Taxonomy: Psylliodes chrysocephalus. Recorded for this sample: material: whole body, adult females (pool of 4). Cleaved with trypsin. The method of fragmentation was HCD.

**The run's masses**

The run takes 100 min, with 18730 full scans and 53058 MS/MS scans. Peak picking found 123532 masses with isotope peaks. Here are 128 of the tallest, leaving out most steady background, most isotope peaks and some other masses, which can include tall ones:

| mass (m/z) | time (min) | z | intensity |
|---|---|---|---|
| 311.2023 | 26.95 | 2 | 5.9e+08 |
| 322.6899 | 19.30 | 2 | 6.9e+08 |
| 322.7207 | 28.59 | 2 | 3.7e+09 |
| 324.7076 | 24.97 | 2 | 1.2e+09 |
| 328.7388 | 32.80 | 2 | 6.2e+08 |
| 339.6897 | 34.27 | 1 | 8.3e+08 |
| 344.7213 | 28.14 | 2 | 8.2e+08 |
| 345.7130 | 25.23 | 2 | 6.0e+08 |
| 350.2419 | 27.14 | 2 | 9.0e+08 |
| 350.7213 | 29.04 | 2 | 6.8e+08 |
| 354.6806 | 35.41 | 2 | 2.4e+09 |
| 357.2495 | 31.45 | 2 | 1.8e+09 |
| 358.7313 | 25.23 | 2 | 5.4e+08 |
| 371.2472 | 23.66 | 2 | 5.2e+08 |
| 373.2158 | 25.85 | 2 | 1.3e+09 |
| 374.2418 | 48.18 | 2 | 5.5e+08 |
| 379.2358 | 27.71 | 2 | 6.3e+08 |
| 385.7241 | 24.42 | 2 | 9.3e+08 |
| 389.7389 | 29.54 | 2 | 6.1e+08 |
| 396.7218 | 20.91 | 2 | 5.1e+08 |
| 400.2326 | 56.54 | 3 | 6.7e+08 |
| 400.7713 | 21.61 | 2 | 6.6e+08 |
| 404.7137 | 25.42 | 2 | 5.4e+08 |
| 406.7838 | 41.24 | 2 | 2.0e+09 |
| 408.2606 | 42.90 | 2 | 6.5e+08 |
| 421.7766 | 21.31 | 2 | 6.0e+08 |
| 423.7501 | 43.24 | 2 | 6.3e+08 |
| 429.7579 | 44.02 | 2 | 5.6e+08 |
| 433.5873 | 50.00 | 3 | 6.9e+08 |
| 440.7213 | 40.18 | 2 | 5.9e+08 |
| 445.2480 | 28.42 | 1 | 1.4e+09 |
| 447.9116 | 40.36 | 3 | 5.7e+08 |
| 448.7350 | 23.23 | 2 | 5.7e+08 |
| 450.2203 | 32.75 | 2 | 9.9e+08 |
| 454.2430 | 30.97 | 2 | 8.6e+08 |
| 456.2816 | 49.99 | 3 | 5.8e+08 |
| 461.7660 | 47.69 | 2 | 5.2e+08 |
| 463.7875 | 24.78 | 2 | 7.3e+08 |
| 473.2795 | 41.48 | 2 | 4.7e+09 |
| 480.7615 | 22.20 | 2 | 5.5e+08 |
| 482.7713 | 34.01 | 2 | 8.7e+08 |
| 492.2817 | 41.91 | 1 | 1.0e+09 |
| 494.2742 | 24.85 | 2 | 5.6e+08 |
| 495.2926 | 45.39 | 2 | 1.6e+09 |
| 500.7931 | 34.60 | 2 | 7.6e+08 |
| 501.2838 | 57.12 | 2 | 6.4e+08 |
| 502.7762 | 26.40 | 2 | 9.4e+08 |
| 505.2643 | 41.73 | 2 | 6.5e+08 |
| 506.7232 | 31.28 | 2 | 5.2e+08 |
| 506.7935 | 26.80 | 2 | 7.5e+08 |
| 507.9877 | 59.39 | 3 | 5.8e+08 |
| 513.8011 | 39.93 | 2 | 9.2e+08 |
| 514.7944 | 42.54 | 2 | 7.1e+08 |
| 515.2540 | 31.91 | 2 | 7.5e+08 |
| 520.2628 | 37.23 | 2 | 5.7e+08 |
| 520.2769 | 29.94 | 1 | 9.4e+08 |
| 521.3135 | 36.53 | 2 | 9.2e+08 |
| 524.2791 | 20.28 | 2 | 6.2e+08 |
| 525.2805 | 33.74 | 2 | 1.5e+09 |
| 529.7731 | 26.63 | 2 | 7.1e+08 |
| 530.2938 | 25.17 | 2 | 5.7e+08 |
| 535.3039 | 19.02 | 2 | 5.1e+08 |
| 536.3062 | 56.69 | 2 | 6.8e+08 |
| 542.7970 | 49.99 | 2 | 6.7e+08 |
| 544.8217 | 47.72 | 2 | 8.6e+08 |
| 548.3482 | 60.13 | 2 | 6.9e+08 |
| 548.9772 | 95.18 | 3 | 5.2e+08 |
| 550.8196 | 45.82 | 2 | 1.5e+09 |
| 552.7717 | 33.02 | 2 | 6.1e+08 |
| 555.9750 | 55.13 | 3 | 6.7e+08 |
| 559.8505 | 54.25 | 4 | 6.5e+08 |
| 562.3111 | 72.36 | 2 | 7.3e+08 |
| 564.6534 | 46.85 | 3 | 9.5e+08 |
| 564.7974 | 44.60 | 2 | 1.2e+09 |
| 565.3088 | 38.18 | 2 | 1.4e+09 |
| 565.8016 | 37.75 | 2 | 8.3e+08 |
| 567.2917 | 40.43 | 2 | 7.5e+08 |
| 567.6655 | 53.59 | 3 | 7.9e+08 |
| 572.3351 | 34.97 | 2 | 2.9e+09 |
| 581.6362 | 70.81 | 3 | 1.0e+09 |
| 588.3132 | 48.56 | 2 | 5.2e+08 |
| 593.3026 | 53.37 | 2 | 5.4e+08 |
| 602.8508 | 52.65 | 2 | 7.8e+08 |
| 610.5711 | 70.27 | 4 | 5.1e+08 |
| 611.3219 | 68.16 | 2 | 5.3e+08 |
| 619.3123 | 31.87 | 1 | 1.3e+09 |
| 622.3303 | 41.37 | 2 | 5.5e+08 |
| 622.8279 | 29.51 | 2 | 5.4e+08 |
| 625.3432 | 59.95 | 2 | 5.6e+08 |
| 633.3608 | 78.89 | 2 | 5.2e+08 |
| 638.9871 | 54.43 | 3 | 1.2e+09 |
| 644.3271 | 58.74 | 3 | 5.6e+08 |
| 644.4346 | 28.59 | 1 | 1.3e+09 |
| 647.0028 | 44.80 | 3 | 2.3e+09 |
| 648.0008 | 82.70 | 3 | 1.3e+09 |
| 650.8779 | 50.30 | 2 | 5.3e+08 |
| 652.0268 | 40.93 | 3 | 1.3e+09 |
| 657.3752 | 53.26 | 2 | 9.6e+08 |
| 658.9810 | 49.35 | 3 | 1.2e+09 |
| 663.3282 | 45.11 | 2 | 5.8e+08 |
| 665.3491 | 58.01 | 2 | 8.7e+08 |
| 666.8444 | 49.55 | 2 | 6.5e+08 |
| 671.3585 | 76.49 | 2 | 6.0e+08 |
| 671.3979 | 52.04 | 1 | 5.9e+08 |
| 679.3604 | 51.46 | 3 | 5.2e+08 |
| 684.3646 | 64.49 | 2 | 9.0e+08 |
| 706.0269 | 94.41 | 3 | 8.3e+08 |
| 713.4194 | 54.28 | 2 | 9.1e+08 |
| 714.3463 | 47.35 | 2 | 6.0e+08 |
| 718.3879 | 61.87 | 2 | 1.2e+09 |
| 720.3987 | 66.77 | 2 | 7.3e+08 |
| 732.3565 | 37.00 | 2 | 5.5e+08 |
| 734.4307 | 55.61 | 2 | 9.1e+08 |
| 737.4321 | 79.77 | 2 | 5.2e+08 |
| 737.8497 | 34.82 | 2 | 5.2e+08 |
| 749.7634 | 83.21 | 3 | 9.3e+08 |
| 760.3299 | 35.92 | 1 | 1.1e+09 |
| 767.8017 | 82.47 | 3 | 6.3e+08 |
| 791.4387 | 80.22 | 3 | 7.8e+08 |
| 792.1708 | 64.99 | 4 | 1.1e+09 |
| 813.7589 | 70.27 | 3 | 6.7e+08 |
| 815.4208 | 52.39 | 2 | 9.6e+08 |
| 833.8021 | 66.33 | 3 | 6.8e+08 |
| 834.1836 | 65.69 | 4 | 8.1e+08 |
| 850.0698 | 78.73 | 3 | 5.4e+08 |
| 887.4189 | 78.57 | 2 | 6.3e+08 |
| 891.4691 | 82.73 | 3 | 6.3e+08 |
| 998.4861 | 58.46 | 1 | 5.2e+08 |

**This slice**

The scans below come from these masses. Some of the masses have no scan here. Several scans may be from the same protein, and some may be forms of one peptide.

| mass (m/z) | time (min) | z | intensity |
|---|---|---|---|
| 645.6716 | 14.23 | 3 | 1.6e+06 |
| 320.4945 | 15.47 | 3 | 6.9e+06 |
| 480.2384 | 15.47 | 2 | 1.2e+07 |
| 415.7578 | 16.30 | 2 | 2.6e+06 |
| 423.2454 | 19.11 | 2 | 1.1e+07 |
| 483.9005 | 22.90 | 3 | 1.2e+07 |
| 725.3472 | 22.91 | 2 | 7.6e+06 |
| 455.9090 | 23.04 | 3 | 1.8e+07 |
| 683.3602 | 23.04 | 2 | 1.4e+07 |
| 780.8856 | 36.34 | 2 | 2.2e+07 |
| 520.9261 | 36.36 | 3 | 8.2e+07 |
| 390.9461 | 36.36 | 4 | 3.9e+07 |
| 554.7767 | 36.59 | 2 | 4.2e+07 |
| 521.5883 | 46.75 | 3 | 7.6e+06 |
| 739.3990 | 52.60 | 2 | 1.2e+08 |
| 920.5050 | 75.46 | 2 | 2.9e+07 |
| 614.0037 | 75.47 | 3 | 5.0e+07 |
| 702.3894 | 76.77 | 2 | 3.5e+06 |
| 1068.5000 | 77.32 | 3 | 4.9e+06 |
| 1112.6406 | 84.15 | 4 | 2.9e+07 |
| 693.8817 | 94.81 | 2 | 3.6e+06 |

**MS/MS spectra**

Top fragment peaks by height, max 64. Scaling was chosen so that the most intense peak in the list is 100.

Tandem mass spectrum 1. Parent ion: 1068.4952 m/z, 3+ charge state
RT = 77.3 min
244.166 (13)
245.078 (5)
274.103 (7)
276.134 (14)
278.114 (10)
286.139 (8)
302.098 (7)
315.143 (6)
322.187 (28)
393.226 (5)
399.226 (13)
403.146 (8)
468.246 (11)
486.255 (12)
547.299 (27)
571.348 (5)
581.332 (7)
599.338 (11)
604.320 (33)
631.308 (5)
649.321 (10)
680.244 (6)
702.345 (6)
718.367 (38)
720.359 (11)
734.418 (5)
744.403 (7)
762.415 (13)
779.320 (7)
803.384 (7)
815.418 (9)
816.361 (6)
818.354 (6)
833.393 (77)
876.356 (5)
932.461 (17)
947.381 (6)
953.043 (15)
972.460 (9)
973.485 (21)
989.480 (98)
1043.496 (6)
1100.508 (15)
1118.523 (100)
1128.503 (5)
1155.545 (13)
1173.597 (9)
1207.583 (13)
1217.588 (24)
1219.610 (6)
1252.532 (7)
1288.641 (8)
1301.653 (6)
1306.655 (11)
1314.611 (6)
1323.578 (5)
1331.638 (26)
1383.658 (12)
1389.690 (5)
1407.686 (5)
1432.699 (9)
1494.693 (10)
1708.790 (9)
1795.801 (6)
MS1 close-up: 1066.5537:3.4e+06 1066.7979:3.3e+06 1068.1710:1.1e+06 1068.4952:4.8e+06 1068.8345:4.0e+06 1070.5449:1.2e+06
Fragment annotation: 322.187 [y2+ +FR], 393.226 [y3+ +A], 547.299 [y5+ +PG], 604.320 [y6+ +G], 718.367 [y7+ +N], 833.393 [y8+ +D], 932.461 [y9+ +V], 989.480 [y10+ +G], 1118.523 [y11+ +E], 1217.588 [y12+ +V], 1331.638 [y13+ +N], 1494.693 [y14+ +Y], 1795.801 [y17+ +GDE], 399.226 [b4+], 486.255 [b5+ +S], 599.338 [b6+ +L], 762.415 [b7+ +Y], 1207.583 [b12+], 1306.655 [b13+ +V], 1407.686 [b14+ +T], 1708.790 [b17+ +GDE], 816.361 [y8-NH3+], 972.460 [y10-NH3+], 1100.508 [y11-H2O+], 1314.611 [y13-NH3+], 803.384 [y15-H2O++], 468.246 [b5-H2O+], 581.332 [b6-H2O+], 744.403 [b7-H2O+], 815.418 [b8-H2O+], 973.485 [b10-H2O+], 1288.641 [b13-H2O+], 1389.690 [b14-H2O+], 571.348 [a6+], 245.078 [internal-DE], 274.103 [internal-TGD], 276.134 [internal-GAF], 278.114 [internal-YN], 286.139 [internal-GLD], 302.098 [internal-GDE], 403.146 [internal-TGDE]
Shortlist: {"LGLDSLYAGTTDVTGDEYNVEGVDNGPGAFR via the M+1 peak": "secure, 99%"}

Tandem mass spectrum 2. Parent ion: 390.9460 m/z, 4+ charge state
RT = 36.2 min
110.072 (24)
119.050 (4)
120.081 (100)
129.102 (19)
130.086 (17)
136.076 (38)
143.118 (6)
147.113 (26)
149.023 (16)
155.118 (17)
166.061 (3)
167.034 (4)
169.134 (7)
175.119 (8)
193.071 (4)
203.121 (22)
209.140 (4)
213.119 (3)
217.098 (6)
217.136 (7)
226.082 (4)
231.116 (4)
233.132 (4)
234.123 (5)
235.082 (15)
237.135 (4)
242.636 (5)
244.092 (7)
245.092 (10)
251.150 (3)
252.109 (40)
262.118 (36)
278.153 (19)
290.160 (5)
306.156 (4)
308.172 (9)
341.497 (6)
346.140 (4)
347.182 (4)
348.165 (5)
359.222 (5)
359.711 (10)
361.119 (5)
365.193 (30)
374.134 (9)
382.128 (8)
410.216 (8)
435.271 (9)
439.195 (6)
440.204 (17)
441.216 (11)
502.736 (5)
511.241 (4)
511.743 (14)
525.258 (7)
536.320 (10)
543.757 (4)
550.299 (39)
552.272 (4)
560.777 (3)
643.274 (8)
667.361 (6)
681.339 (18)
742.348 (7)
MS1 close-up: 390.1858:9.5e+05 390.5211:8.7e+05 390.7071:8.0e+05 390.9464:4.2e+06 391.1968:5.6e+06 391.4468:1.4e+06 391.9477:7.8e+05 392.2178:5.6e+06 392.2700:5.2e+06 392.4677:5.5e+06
Fragment annotation: 147.113 [y1+ +K], 278.153 [y2+ +M], 441.216 [y3+ +Y], 643.274 [y5+ +SD], 742.348 [y6+ +V], 440.204 [y7++ +H], 525.258 [y9++ +GI], 252.109 [b2+ +NH], 365.193 [b3+ +I], 410.216 [b7++], 560.777 [b10++ +VSD], 129.102 [y1-H2O+], 130.086 [y1-NH3+], 235.082 [b2-NH3+], 347.182 [b3-H2O+], 348.165 [b3-NH3+], 552.272 [b10-NH3++], 209.140 [internal-HV-CO], 237.135 [internal-HV], 251.150 [internal-HI], 308.172 [internal-GIH], 439.195 [internal-HVSD], 110.072 [immonium H], 120.081 [immonium F], 136.076 [immonium Y]
Shortlist: {"NHIFGIHVSDYMK": "secure, 99%"}

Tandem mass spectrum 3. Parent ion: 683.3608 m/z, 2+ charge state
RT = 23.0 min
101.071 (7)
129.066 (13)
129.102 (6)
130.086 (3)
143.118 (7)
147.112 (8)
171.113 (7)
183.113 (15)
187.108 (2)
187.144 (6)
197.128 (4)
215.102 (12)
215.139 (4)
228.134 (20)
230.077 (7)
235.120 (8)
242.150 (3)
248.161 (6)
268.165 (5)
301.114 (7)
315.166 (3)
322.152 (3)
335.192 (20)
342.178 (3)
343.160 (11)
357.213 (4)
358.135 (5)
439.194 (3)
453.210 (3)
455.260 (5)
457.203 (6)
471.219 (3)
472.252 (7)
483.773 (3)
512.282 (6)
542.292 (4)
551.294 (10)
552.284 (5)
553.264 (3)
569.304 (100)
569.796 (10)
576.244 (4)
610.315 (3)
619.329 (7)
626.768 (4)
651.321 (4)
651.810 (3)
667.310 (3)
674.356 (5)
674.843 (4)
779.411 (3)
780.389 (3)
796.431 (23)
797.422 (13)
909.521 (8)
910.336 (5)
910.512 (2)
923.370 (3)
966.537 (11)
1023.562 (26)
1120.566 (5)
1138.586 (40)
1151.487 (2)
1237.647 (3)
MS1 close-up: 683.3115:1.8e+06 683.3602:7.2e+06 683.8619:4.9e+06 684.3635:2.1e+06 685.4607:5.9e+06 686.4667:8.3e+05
Fragment annotation: 147.112 [y1+ +K], 248.161 [y2+ +T], 335.192 [y3+ +S], 472.252 [y4+ +H], 569.304 [y5+ +P], 796.431 [y7+ +NI], 909.521 [y8+ +L], 455.260 [y8++], 966.537 [y9+ +G], 483.773 [y9++], 1023.562 [y10+ +G], 512.282 [y10++], 1138.586 [y11+ +D], 569.796 [y11++], 1237.647 [y12+ +V], 619.329 [y12++], 129.066 [b2+ +GA], 228.134 [b3+ +V], 343.160 [b4+ +D], 457.203 [b6+ +GG], 797.422 [b9+ +LNI], 129.102 [y1-H2O+], 130.086 [y1-NH3+], 551.294 [y5-H2O+], 1120.566 [y11-H2O+], 439.194 [b6-H2O+], 667.310 [b8-NH3+], 779.411 [b9-H2O+], 780.389 [b9-NH3+], 101.071 [a2+], 315.166 [a4+], 674.356 [prec-H2O++], 674.843 [prec-NH3++], 143.118 [internal-AV-CO], 171.113 [internal-AV], 187.108 [internal-VD-CO], 215.102 [internal-VD], 230.077 [internal-DGG], 235.120 [internal-PH], 322.152 [internal-PHS], 342.178 [internal-GGLN]
Shortlist: {"GAVDGGLNIPHSTK": "secure, 99%"}

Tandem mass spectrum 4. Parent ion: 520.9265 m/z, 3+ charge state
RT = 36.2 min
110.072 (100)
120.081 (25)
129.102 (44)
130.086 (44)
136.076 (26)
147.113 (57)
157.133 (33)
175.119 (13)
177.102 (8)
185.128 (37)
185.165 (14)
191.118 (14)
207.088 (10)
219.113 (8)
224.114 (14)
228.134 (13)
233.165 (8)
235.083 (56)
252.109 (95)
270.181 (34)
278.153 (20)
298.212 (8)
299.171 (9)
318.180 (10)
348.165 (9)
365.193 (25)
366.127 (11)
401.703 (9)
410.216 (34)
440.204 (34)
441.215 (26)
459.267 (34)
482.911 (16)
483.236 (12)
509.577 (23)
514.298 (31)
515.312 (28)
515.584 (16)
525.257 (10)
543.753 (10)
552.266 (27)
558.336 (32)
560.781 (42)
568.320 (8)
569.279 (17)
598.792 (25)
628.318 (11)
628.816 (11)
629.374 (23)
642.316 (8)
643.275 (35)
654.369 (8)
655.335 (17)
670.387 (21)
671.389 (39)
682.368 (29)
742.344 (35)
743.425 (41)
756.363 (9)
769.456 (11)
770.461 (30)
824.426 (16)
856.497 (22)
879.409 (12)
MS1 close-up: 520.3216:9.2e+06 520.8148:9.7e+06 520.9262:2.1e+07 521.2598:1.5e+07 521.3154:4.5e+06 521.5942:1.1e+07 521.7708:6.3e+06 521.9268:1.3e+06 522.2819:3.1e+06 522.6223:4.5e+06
The same neutral mass as scan 2, in a different charge state and at about the same time. The peaks in common include that scan's b10++, y1+, y2+, y3+, y5+, y6+, y7++ and y9++.
Fragment annotation: 147.113 [y1+ +K], 278.153 [y2+ +M], 441.215 [y3+ +Y], 643.275 [y5+ +SD], 742.344 [y6+ +V], 879.409 [y7+ +H], 440.204 [y7++], 525.257 [y9++ +GI], 598.792 [y10++ +F], 655.335 [y11++ +I], 482.911 [y12+++ +H], 252.109 [b2+ +NH], 365.193 [b3+ +I], 569.279 [b5+ +FG], 682.368 [b6+ +I], 410.216 [b7++ +H], 560.781 [b10++ +VSD], 642.316 [b11++ +Y], 129.102 [y1-H2O+], 130.086 [y1-NH3+], 235.083 [b2-NH3+], 348.165 [b3-NH3+], 401.703 [b7-NH3++], 224.114 [a2+], 654.369 [a6+], 318.180 [internal-IFG], 366.127 [internal-SDY], 110.072 [immonium H], 120.081 [immonium F], 136.076 [immonium Y]
Shortlist: {"NHIFGIHVSDYMK": "secure, 99%"}
Probable second peptide in the scan: ALLNAVGNIR [z=2] - 175.119 [y1+], 185.128 [b2+], 298.212 [b3+], 459.267 [y4+], 558.336 [y5+], 629.374 [y6+], 856.497 [y8+]

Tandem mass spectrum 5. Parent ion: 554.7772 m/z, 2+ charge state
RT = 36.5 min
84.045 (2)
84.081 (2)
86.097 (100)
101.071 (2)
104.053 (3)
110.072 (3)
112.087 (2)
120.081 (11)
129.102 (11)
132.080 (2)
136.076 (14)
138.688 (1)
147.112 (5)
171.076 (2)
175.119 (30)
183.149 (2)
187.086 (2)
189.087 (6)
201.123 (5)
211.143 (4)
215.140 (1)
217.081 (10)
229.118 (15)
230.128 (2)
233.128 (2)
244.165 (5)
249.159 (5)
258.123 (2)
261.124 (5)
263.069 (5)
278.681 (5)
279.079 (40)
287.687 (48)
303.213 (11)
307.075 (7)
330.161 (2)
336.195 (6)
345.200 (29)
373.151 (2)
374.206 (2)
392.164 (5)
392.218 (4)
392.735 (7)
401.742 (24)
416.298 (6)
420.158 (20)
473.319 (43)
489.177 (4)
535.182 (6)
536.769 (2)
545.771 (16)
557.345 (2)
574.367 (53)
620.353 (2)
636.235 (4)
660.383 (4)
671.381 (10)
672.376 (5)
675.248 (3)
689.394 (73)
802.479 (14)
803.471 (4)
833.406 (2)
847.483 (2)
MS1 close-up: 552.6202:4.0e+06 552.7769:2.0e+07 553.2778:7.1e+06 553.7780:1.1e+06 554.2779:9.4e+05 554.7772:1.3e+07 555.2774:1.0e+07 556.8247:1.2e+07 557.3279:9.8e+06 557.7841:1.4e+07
Fragment annotation: 175.119 [y1+ +R], 303.213 [y2+ +K], 416.298 [y3+ +L], 473.319 [y4+ +G], 574.367 [y5+ +T], 287.687 [y5++], 689.394 [y6+ +D], 345.200 [y6++], 802.479 [y7+ +L], 401.742 [y7++], 307.075 [b2+ +C[Pyro-carbamidomethyl]Y], 420.158 [b3+ +L], 535.182 [b4+ +D], 636.235 [b5+ +T], 557.345 [y5-NH3+], 278.681 [y5-H2O++], 671.381 [y6-H2O+], 336.195 [y6-H2O++], 392.735 [y7-H2O++], 675.248 [b6-H2O+], 279.079 [a2+], 392.164 [a3+], 545.771 [prec-H2O++], 189.087 [internal-DT-CO], 201.123 [internal-LD-CO], 217.081 [internal-DT], 229.118 [internal-LD], 84.081 [immonium K-NH3], 86.097 [immonium L/I], 112.087 [immonium R-NH3], 136.076 [immonium Y]
Shortlist: {"C[Pyro-carbamidomethyl]YLDTGLKR": "favoured, 75%"}

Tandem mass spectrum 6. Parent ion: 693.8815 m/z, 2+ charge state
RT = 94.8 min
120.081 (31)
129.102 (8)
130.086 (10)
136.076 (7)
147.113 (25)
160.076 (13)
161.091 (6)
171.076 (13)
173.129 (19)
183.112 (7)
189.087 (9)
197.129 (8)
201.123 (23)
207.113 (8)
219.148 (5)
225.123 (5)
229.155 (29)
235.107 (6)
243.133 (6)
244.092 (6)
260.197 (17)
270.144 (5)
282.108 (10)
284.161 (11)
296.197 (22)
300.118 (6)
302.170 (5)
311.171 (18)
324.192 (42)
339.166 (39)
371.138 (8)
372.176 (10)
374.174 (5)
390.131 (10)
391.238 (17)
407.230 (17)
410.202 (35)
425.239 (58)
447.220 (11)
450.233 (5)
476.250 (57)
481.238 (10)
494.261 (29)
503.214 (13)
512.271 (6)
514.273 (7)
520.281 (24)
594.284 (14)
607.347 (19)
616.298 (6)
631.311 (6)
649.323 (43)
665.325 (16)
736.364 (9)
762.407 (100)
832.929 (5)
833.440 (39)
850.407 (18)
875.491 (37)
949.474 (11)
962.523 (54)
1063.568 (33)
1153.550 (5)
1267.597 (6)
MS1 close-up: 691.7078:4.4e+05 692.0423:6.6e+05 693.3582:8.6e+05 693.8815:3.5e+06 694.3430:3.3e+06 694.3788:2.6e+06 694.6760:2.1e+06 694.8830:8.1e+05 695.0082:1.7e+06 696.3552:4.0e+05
Fragment annotation: 147.113 [y1+ +K], 260.197 [y2+ +I], 391.238 [y3+ +M], 520.281 [y4+ +E], 649.323 [y5+ +E], 762.407 [y6+ +I], 875.491 [y7+ +I], 962.523 [y8+ +S], 1063.568 [y9+ +T], 225.123 [b2+ +[Gln->pyro-Glu]-QL], 324.192 [b3+ +V], 425.239 [b4+ +T], 512.271 [b5+ +S], 129.102 [y1-H2O+], 130.086 [y1-NH3+], 631.311 [y5-H2O+], 207.113 [b2-H2O+], 407.230 [b4-H2O+], 494.261 [b5-H2O+], 607.347 [b6-H2O+], 197.129 [a2+], 296.197 [a3+], 161.091 [internal-TS-CO], 171.076 [internal-TS-H2O], 173.129 [internal-VT-CO], 183.112 [internal-VT-H2O], 189.087 [internal-TS], 201.123 [internal-VT], 243.133 [internal-IE], 284.161 [internal-TSI-H2O], 302.170 [internal-TSI], 372.176 [internal-IEE], 374.174 [internal-EMI], 390.131 [internal-EEM], 503.214 [internal-IEEM]
Shortlist: {"[Gln->pyro-Glu]-QLVTSIIEEMIK": "secure, 99%"}

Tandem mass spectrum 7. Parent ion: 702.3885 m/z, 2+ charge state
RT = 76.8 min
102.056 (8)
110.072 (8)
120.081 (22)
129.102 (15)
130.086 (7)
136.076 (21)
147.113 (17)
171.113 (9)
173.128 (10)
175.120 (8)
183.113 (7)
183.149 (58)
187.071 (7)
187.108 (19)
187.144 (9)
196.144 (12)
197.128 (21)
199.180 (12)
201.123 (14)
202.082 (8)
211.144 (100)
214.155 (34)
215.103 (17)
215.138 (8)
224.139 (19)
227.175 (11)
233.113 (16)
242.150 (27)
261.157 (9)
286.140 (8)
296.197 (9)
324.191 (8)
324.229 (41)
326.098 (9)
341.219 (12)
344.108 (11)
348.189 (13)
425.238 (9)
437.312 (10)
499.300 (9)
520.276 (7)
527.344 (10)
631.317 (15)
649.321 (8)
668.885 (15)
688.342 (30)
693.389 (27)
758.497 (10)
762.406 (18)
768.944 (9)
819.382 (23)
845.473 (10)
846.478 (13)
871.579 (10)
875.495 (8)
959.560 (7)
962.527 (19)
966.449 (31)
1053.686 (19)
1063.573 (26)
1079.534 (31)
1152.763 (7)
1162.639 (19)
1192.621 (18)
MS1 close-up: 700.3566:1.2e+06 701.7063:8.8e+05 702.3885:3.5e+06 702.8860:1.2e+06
Against scan 6, the neutral mass is about 17.01 Da heavier. The peaks in common include scan 6's y1+, y4+, y5+, y6+, y7+, y8+ and y9+.
Fragment annotation: 147.113 [y1+ +K], 520.276 [y4+ +EMI], 649.321 [y5+ +E], 762.406 [y6+ +I], 875.495 [y7+ +I], 962.527 [y8+ +S], 1063.573 [y9+ +T], 1162.639 [y10+ +V], 242.150 [b2+ +QL], 341.219 [b3+ +V], 129.102 [y1-H2O+], 130.086 [y1-NH3+], 631.317 [y5-H2O+], 224.139 [b2-H2O+], 324.191 [b3-NH3+], 425.238 [b4-NH3+], 214.155 [a2+], 693.389 [prec-H2O++], 102.056 [immonium E]
Shortlist: {"QLVTSIIEEMIK": "probable, 90%"}

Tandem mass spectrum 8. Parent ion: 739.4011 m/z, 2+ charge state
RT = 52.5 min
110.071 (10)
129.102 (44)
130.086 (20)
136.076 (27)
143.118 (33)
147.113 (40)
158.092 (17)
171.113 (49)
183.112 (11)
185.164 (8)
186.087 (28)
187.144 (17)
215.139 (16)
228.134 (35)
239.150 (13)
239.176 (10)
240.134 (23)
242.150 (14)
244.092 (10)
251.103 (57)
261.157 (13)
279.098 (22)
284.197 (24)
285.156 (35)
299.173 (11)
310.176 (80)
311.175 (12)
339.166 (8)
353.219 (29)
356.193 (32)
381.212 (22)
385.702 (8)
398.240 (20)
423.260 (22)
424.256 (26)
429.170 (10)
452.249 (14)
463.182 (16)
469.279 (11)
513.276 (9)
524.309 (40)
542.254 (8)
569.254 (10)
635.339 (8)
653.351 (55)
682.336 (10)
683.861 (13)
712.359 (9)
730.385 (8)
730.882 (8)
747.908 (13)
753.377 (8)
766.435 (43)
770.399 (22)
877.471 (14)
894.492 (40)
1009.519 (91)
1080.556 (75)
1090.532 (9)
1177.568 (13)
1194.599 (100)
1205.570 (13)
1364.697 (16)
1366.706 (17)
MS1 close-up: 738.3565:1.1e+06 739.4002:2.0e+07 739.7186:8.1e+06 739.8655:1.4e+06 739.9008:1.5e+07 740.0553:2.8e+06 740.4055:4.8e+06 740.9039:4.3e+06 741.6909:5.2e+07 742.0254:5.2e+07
Fragment annotation: 147.113 [y1+ +K], 310.176 [y2+ +Y], 423.260 [y3+ +I], 524.309 [y4+ +T], 653.351 [y5+ +E], 766.435 [y6+ +I], 894.492 [y7+ +Q], 1009.519 [y8+ +D], 1080.556 [y9+ +A], 1194.599 [y10+ +N], 1364.697 [y12+ +GI], 171.113 [b2+ +LG], 284.197 [b3+ +I], 398.240 [b4+ +N], 469.279 [b5+ +A], 712.359 [b7+ +DQ], 129.102 [y1-H2O+], 130.086 [y1-NH3+], 635.339 [y5-H2O+], 877.471 [y7-NH3+], 1177.568 [y10-NH3+], 381.212 [b4-NH3+], 452.249 [b5-NH3+], 143.118 [a2+], 730.882 [prec-NH3++], 158.092 [internal-NA-CO], 186.087 [internal-NA], 187.144 [internal-TI-CO], 215.139 [internal-TI], 228.134 [internal-IN], 242.150 [internal-QI], 244.092 [internal-DQ], 285.156 [internal-GIN], 299.173 [internal-INA], 356.193 [internal-GINA], 429.170 [internal-NADQ], 136.076 [immonium Y]
Shortlist: {"LGINADQIETIYK": "secure, 99%"}

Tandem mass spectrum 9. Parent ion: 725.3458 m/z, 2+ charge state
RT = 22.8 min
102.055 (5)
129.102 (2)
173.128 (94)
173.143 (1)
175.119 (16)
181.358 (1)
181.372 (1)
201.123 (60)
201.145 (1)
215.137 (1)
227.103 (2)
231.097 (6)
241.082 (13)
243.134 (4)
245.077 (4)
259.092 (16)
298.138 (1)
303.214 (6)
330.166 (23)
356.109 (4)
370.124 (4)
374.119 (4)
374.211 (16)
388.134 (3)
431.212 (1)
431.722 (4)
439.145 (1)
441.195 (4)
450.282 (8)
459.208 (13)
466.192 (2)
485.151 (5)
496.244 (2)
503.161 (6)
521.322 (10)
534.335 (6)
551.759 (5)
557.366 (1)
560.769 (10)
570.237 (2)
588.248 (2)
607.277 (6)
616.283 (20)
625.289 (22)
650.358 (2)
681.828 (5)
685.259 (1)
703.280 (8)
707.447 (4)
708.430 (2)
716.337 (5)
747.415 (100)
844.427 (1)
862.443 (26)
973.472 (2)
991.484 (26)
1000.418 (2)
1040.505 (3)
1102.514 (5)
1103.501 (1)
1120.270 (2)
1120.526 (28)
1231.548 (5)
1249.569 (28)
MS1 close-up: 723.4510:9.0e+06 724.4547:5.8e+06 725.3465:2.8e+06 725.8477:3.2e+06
Fragment annotation: 175.119 [y1+ +R], 303.214 [y2+ +K], 450.282 [y3+ +F], 521.322 [y4+ +A], 650.358 [y5+ +E], 747.415 [y6+ +P], 374.211 [y6++], 862.443 [y7+ +D], 431.722 [y7++], 991.484 [y8+ +E], 496.244 [y8++], 1120.526 [y9+ +E], 560.769 [y9++], 1249.569 [y10+ +E], 625.289 [y10++], 681.828 [y11++ +L], 201.123 [b2+ +SL], 330.166 [b3+ +E], 459.208 [b4+ +E], 588.248 [b5+ +E], 703.280 [b6+ +D], 1000.418 [b9+ +PEA], 844.427 [y7-H2O+], 973.472 [y8-H2O+], 1102.514 [y9-H2O+], 1103.501 [y9-NH3+], 551.759 [y9-H2O++], 1231.548 [y10-H2O+], 616.283 [y10-H2O++], 441.195 [b4-H2O+], 570.237 [b5-H2O+], 173.128 [a2+], 431.212 [a4+], 716.337 [prec-H2O++], 215.137 [internal-LE-CO], 227.103 [internal-PE], 231.097 [internal-EE-CO], 241.082 [internal-EE-H2O], 243.134 [internal-LE], 245.077 [internal-ED], 259.092 [internal-EE], 298.138 [internal-PEA], 356.109 [internal-EED-H2O], 370.124 [internal-EEE-H2O], 374.119 [internal-EED], 388.134 [internal-EEE], 503.161 [internal-EEED], 102.055 [immonium E]
Shortlist: {"SLEEEDPEAFKR": "secure, 99%"}

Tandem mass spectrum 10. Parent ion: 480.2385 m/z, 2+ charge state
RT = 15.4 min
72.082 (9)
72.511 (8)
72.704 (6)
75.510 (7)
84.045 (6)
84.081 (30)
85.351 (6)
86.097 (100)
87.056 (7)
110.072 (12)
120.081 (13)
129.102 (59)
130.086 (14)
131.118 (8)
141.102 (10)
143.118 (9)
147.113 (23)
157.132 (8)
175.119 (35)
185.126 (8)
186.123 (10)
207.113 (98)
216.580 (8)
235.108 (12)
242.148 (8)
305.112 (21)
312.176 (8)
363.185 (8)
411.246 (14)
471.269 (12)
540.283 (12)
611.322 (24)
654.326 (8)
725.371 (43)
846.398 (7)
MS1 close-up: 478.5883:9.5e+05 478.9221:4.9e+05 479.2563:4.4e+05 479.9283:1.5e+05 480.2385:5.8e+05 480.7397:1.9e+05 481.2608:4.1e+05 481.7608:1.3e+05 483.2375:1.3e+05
Fragment annotation: 175.119 [y1+ +R], 312.176 [y2+ +H], 411.246 [y3+ +V], 540.283 [y4+ +E], 611.322 [y5+ +A], 725.371 [y6+ +N], 363.185 [y6++], 235.108 [b2+ +SF], 207.113 [a2+], 72.082 [immonium V], 84.045 [immonium E-H2O], 87.056 [immonium N], 110.072 [immonium H], 120.081 [immonium F]
Shortlist: {"SFNAEVHR": "secure, 99%"}

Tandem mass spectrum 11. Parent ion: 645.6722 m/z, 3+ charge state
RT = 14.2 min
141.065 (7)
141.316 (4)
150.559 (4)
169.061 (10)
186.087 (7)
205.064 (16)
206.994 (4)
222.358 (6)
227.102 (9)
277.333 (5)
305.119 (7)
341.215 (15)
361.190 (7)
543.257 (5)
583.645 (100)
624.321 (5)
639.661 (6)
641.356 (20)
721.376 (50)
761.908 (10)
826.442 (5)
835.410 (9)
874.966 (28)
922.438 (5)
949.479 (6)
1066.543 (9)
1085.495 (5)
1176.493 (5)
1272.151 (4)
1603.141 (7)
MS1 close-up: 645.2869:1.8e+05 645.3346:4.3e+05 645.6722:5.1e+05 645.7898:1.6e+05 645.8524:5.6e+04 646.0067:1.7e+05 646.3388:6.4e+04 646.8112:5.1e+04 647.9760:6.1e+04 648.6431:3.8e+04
Fragment annotation: 641.356 [y6+], 1066.543 [y10+], 761.908 [y14++], 826.442 [y15++ +E], 874.966 [y16++ +P], 583.645 [y16+++], 186.087 [b2+ +AN], 169.061 [b2-NH3+], 639.661 [prec-NH3+++]
Shortlist: {"ANPEAEKKPEQAPPATQK via the M+1 peak": "probable, 90%"}

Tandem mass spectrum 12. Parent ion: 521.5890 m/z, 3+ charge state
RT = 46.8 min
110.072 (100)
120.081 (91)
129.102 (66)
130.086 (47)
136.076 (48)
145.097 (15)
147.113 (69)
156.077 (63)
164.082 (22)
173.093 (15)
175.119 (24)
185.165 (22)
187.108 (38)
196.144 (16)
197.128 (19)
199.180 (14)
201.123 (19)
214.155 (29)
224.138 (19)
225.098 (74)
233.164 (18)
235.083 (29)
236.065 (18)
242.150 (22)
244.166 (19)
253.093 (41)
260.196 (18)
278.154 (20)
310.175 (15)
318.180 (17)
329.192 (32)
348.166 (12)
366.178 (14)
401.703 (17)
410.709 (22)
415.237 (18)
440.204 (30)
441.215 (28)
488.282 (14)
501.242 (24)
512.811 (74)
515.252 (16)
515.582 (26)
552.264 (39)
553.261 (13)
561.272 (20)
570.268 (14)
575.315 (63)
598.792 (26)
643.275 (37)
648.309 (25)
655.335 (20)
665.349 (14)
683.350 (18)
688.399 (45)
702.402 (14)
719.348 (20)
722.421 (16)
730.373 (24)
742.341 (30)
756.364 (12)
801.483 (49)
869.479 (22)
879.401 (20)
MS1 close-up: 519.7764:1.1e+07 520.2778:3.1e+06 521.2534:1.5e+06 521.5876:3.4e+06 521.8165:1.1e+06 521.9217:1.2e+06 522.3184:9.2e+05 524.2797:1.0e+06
Fragment annotation: 147.113 [y1+ +K], 278.154 [y2+ +M], 441.215 [y3+ +Y], 643.275 [y5+ +SD], 742.341 [y6+ +V], 879.401 [y7+ +H], 440.204 [y7++], 598.792 [y10++ +FGI], 655.335 [y11++ +I], 253.093 [b2+ +N[Deamidated]H], 366.178 [b3+ +I], 570.268 [b5+ +FG], 683.350 [b6+ +I], 410.709 [b7++ +H], 561.272 [b10++ +VSD], 129.102 [y1-H2O+], 130.086 [y1-NH3+], 235.083 [b2-H2O+], 236.065 [b2-NH3+], 348.166 [b3-H2O+], 401.703 [b7-H2O++], 225.098 [a2+], 515.252 [prec-H2O+++], 515.582 [prec-NH3+++], 187.108 [internal-VS], 318.180 [internal-IFG], 110.072 [immonium H], 120.081 [immonium F], 136.076 [immonium Y]
Shortlist: {"N[Deamidated]HIFGIHVSDYMK via the M+1 peak": "probable, 90%"}

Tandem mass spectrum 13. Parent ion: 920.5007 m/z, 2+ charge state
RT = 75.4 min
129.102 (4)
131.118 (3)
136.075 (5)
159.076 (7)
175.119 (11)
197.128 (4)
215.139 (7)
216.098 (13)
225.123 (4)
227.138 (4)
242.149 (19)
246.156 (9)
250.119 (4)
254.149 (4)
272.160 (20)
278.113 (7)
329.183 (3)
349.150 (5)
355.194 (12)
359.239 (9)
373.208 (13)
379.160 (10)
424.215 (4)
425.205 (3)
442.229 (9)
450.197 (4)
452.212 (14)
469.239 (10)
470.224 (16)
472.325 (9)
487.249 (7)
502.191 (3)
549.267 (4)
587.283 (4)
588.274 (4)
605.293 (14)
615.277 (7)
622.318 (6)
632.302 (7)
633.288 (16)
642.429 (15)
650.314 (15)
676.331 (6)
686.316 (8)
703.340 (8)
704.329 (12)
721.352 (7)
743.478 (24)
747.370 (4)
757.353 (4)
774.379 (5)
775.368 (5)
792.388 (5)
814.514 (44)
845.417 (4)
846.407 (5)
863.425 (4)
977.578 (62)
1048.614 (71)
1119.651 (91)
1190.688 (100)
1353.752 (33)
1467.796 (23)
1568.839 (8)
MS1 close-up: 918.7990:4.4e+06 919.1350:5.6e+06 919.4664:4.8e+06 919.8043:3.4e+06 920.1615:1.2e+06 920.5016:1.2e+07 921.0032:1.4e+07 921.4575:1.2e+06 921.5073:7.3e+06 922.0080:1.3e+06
Fragment annotation: 175.119 [y1+ +R], 246.156 [y2+ +A], 359.239 [y3+ +L], 472.325 [y4+ +L], 642.429 [y6+ +GL], 743.478 [y7+ +T], 814.514 [y8+ +A], 977.578 [y9+ +Y], 1048.614 [y10+ +A], 1119.651 [y11+ +A], 1190.688 [y12+ +A], 1353.752 [y13+ +Y], 1467.796 [y14+ +N], 1568.839 [y15+ +T], 159.076 [b2+ +TG], 272.160 [b3+ +L], 373.208 [b4+ +T], 487.249 [b5+ +N], 650.314 [b6+ +Y], 721.352 [b7+ +A], 792.388 [b8+ +A], 863.425 [b9+ +A], 254.149 [b3-H2O+], 355.194 [b4-H2O+], 469.239 [b5-H2O+], 470.224 [b5-NH3+], 632.302 [b6-H2O+], 633.288 [b6-NH3+], 703.340 [b7-H2O+], 704.329 [b7-NH3+], 774.379 [b8-H2O+], 775.368 [b8-NH3+], 845.417 [b9-H2O+], 846.407 [b9-NH3+], 622.318 [a6+], 197.128 [internal-LT-H2O], 215.139 [internal-LT], 216.098 [internal-TN], 250.119 [internal-NY-CO], 278.113 [internal-NY], 329.183 [internal-LTN], 349.150 [internal-NYA], 379.160 [internal-TNY], 450.197 [internal-TNYA], 136.075 [immonium Y]
Shortlist: {"TGLTNYAAAYATGLLLAR": "secure, 99%"}

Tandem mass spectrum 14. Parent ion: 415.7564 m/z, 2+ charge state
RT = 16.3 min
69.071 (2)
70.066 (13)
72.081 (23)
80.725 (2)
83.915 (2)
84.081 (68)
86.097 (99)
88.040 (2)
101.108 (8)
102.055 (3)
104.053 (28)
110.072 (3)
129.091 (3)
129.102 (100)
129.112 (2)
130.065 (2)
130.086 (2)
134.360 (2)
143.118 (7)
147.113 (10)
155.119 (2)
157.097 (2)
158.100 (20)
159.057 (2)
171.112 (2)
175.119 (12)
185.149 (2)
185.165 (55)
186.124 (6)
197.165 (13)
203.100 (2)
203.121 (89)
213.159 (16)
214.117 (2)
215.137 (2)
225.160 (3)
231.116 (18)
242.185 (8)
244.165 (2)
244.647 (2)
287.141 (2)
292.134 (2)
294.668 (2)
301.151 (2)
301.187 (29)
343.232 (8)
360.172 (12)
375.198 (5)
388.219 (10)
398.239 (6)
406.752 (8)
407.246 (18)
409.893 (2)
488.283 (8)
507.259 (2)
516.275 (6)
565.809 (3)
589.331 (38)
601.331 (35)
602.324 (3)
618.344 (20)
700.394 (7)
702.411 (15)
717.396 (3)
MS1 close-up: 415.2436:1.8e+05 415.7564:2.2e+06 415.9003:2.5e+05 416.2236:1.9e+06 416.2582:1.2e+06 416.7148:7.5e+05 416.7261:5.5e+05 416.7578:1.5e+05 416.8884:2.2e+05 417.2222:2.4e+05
Fragment annotation: 175.119 [y1+ +R], 375.198 [y3+ +AE], 488.283 [y4+ +L], 244.647 [y4++], 589.331 [y5+ +T], 702.411 [y6+ +L], 242.185 [b2+ +KL], 343.232 [b3+ +T], 225.160 [b2-NH3+], 101.108 [a1+], 406.752 [prec-H2O++], 407.246 [prec-NH3++], 84.081 [immonium K-NH3], 86.097 [immonium L/I], 102.055 [immonium E], 129.112 [immonium R]
Shortlist: {"KLTLAER": "probable, 90%"}

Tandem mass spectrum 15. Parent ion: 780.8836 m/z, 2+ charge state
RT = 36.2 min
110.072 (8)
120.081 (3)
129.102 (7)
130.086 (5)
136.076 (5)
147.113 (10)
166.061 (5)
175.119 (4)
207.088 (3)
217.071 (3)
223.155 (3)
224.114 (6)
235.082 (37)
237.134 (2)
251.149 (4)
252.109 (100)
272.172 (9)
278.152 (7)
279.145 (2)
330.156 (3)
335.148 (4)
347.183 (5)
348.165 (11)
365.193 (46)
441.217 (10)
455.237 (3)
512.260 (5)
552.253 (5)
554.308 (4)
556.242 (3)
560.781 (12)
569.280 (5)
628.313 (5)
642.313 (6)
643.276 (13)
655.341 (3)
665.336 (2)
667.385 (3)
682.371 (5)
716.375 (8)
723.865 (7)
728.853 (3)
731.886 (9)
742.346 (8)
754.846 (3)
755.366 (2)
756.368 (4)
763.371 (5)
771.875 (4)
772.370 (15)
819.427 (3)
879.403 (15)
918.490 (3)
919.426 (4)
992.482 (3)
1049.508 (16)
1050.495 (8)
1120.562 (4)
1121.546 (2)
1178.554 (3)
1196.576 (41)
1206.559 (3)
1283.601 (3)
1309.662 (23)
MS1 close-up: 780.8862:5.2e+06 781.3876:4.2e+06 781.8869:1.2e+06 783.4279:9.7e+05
Same neutral mass as scan 2, in a different charge state and at about the same time. Shared peaks include scan 2's b2+, b3+, b10++, y1+, y2+, y3+, y5+ and y6+.
Fragment annotation: 147.113 [y1+ +K], 278.152 [y2+ +M], 441.217 [y3+ +Y], 556.242 [y4+ +D], 643.276 [y5+ +S], 742.346 [y6+ +V], 879.403 [y7+ +H], 992.482 [y8+ +I], 1049.508 [y9+ +G], 1196.576 [y10+ +F], 1309.662 [y11+ +I], 655.341 [y11++], 723.865 [y12++ +H], 252.109 [b2+ +NH], 365.193 [b3+ +I], 512.260 [b4+ +F], 569.280 [b5+ +G], 682.371 [b6+ +I], 819.427 [b7+ +H], 918.490 [b8+ +V], 1120.562 [b10+ +SD], 560.781 [b10++], 642.313 [b11++ +Y], 129.102 [y1-H2O+], 130.086 [y1-NH3+], 1178.554 [y10-H2O+], 235.082 [b2-NH3+], 347.183 [b3-H2O+], 348.165 [b3-NH3+], 552.253 [b5-NH3+], 665.336 [b6-NH3+], 224.114 [a2+], 771.875 [prec-H2O++], 772.370 [prec-NH3++], 223.155 [internal-HI-CO], 237.134 [internal-HV], 251.149 [internal-HI], 455.237 [internal-HIFG], 110.072 [immonium H], 120.081 [immonium F], 136.076 [immonium Y]
Shortlist: {"NHIFGIHVSDYMK": "secure, 99%"}

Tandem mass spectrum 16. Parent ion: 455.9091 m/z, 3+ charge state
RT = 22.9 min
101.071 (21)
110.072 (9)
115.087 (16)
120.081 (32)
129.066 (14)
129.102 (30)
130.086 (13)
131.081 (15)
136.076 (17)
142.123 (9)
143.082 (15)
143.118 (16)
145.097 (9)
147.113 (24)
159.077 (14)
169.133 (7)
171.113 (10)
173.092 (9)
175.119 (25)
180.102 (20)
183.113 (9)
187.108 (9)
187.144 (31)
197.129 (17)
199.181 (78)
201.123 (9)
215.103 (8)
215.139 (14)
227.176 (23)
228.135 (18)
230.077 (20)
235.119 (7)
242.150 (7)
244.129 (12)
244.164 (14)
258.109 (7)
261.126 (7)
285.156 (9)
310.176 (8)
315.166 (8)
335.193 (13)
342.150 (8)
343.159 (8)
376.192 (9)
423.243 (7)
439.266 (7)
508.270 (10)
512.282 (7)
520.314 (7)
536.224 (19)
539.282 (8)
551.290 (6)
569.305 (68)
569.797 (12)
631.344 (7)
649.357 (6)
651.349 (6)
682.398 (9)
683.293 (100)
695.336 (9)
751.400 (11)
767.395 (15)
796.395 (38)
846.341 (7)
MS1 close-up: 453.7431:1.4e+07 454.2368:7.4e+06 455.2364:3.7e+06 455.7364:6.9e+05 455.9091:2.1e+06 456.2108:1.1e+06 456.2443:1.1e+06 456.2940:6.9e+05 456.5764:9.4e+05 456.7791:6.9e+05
The same neutral mass as scan 3, at another charge and at about the same time. Recurring here: that scan's b2+, b3+, b4+, y1+, y3+, y5+, y10++ and y11++.
Fragment annotation: 147.113 [y1+ +K], 335.193 [y3+ +ST], 569.305 [y5+ +PH], 285.156 [y5++], 512.282 [y10++], 569.797 [y11++ +D], 129.066 [b2+ +GA], 228.135 [b3+ +V], 343.159 [b4+ +D], 129.102 [y1-H2O+], 130.086 [y1-NH3+], 551.290 [y5-H2O+], 101.071 [a2+], 315.166 [a4+], 230.077 [internal-DGG], 110.072 [immonium H]
Shortlist: {"GAVDGGLNIPHSTK": "secure, 99%"}

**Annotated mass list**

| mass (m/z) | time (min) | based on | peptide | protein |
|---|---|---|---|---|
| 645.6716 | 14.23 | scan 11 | ANPEAEKKPEQAPPATQK via the M+1 peak | Large ribosomal subunit protein uL18 (A0A9P0G8F7) |
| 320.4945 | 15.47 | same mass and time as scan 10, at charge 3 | SFNAEVHR | Large ribosomal subunit protein uL18 (A0A9P0G8F7) |
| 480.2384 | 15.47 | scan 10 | SFNAEVHR | Large ribosomal subunit protein uL18 (A0A9P0G8F7) |
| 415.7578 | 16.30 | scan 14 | KLTLAER | Large ribosomal subunit protein uL18 (A0A9P0G8F7) |
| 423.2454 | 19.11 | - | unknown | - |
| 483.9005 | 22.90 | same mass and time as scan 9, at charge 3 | SLEEEDPEAFKR | Large ribosomal subunit protein uL18 (A0A9P0G8F7) |
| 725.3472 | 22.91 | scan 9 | SLEEEDPEAFKR | Large ribosomal subunit protein uL18 (A0A9P0G8F7) |
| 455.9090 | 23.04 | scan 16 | GAVDGGLNIPHSTK | Large ribosomal subunit protein uL18 (A0A9P0G8F7) |
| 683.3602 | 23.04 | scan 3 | GAVDGGLNIPHSTK | Large ribosomal subunit protein uL18 (A0A9P0G8F7) |
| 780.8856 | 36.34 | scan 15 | NHIFGIHVSDYMK | Large ribosomal subunit protein uL18 (A0A9P0G8F7) |
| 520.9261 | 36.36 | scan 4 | NHIFGIHVSDYMK | Large ribosomal subunit protein uL18 (A0A9P0G8F7) |
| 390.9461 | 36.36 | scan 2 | NHIFGIHVSDYMK | Large ribosomal subunit protein uL18 (A0A9P0G8F7) |
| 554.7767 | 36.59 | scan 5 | C[Pyro-carbamidomethyl]YLDTGLKR (uncertain) | Large ribosomal subunit protein uL18 (A0A9P0G8F7), if the peptide is right |
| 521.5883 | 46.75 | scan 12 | N[Deamidated]HIFGIHVSDYMK via the M+1 peak | Large ribosomal subunit protein uL18 (A0A9P0G8F7) |
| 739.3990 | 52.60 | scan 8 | LGINADQIETIYK | Large ribosomal subunit protein uL18 (A0A9P0G8F7) |
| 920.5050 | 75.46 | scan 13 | TGLTNYAAAYATGLLLAR | Large ribosomal subunit protein uL18 (A0A9P0G8F7) |
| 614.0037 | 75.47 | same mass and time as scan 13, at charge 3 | TGLTNYAAAYATGLLLAR | Large ribosomal subunit protein uL18 (A0A9P0G8F7) |
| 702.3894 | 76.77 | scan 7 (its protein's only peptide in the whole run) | QLVTSIIEEMIK | Double-strand break repair protein (A0A9P0CH36) (rests on one peptide) |
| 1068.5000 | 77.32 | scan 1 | LGLDSLYAGTTDVTGDEYNVEGVDNGPGAFR via the M+1 peak | Large ribosomal subunit protein uL18 (A0A9P0G8F7) |
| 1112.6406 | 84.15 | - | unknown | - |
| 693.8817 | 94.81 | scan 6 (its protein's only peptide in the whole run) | [Gln->pyro-Glu]-QLVTSIIEEMIK | Double-strand break repair protein (A0A9P0CH36) (rests on one peptide) |

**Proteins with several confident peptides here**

- Scans 1, 2, 3, 4, 8, 9, 10, 11, 12, 13, 14, 15 and 16: 9 peptides of Large ribosomal subunit protein uL18 (PSYICH_LOCUS7835, A0A9P0G8F7). These scans cover residues 90-107, 113-143, 165-178, 189-221, 229-241, 249-266 and 272-278 of its 298 residues. Scan 5 may belong here too.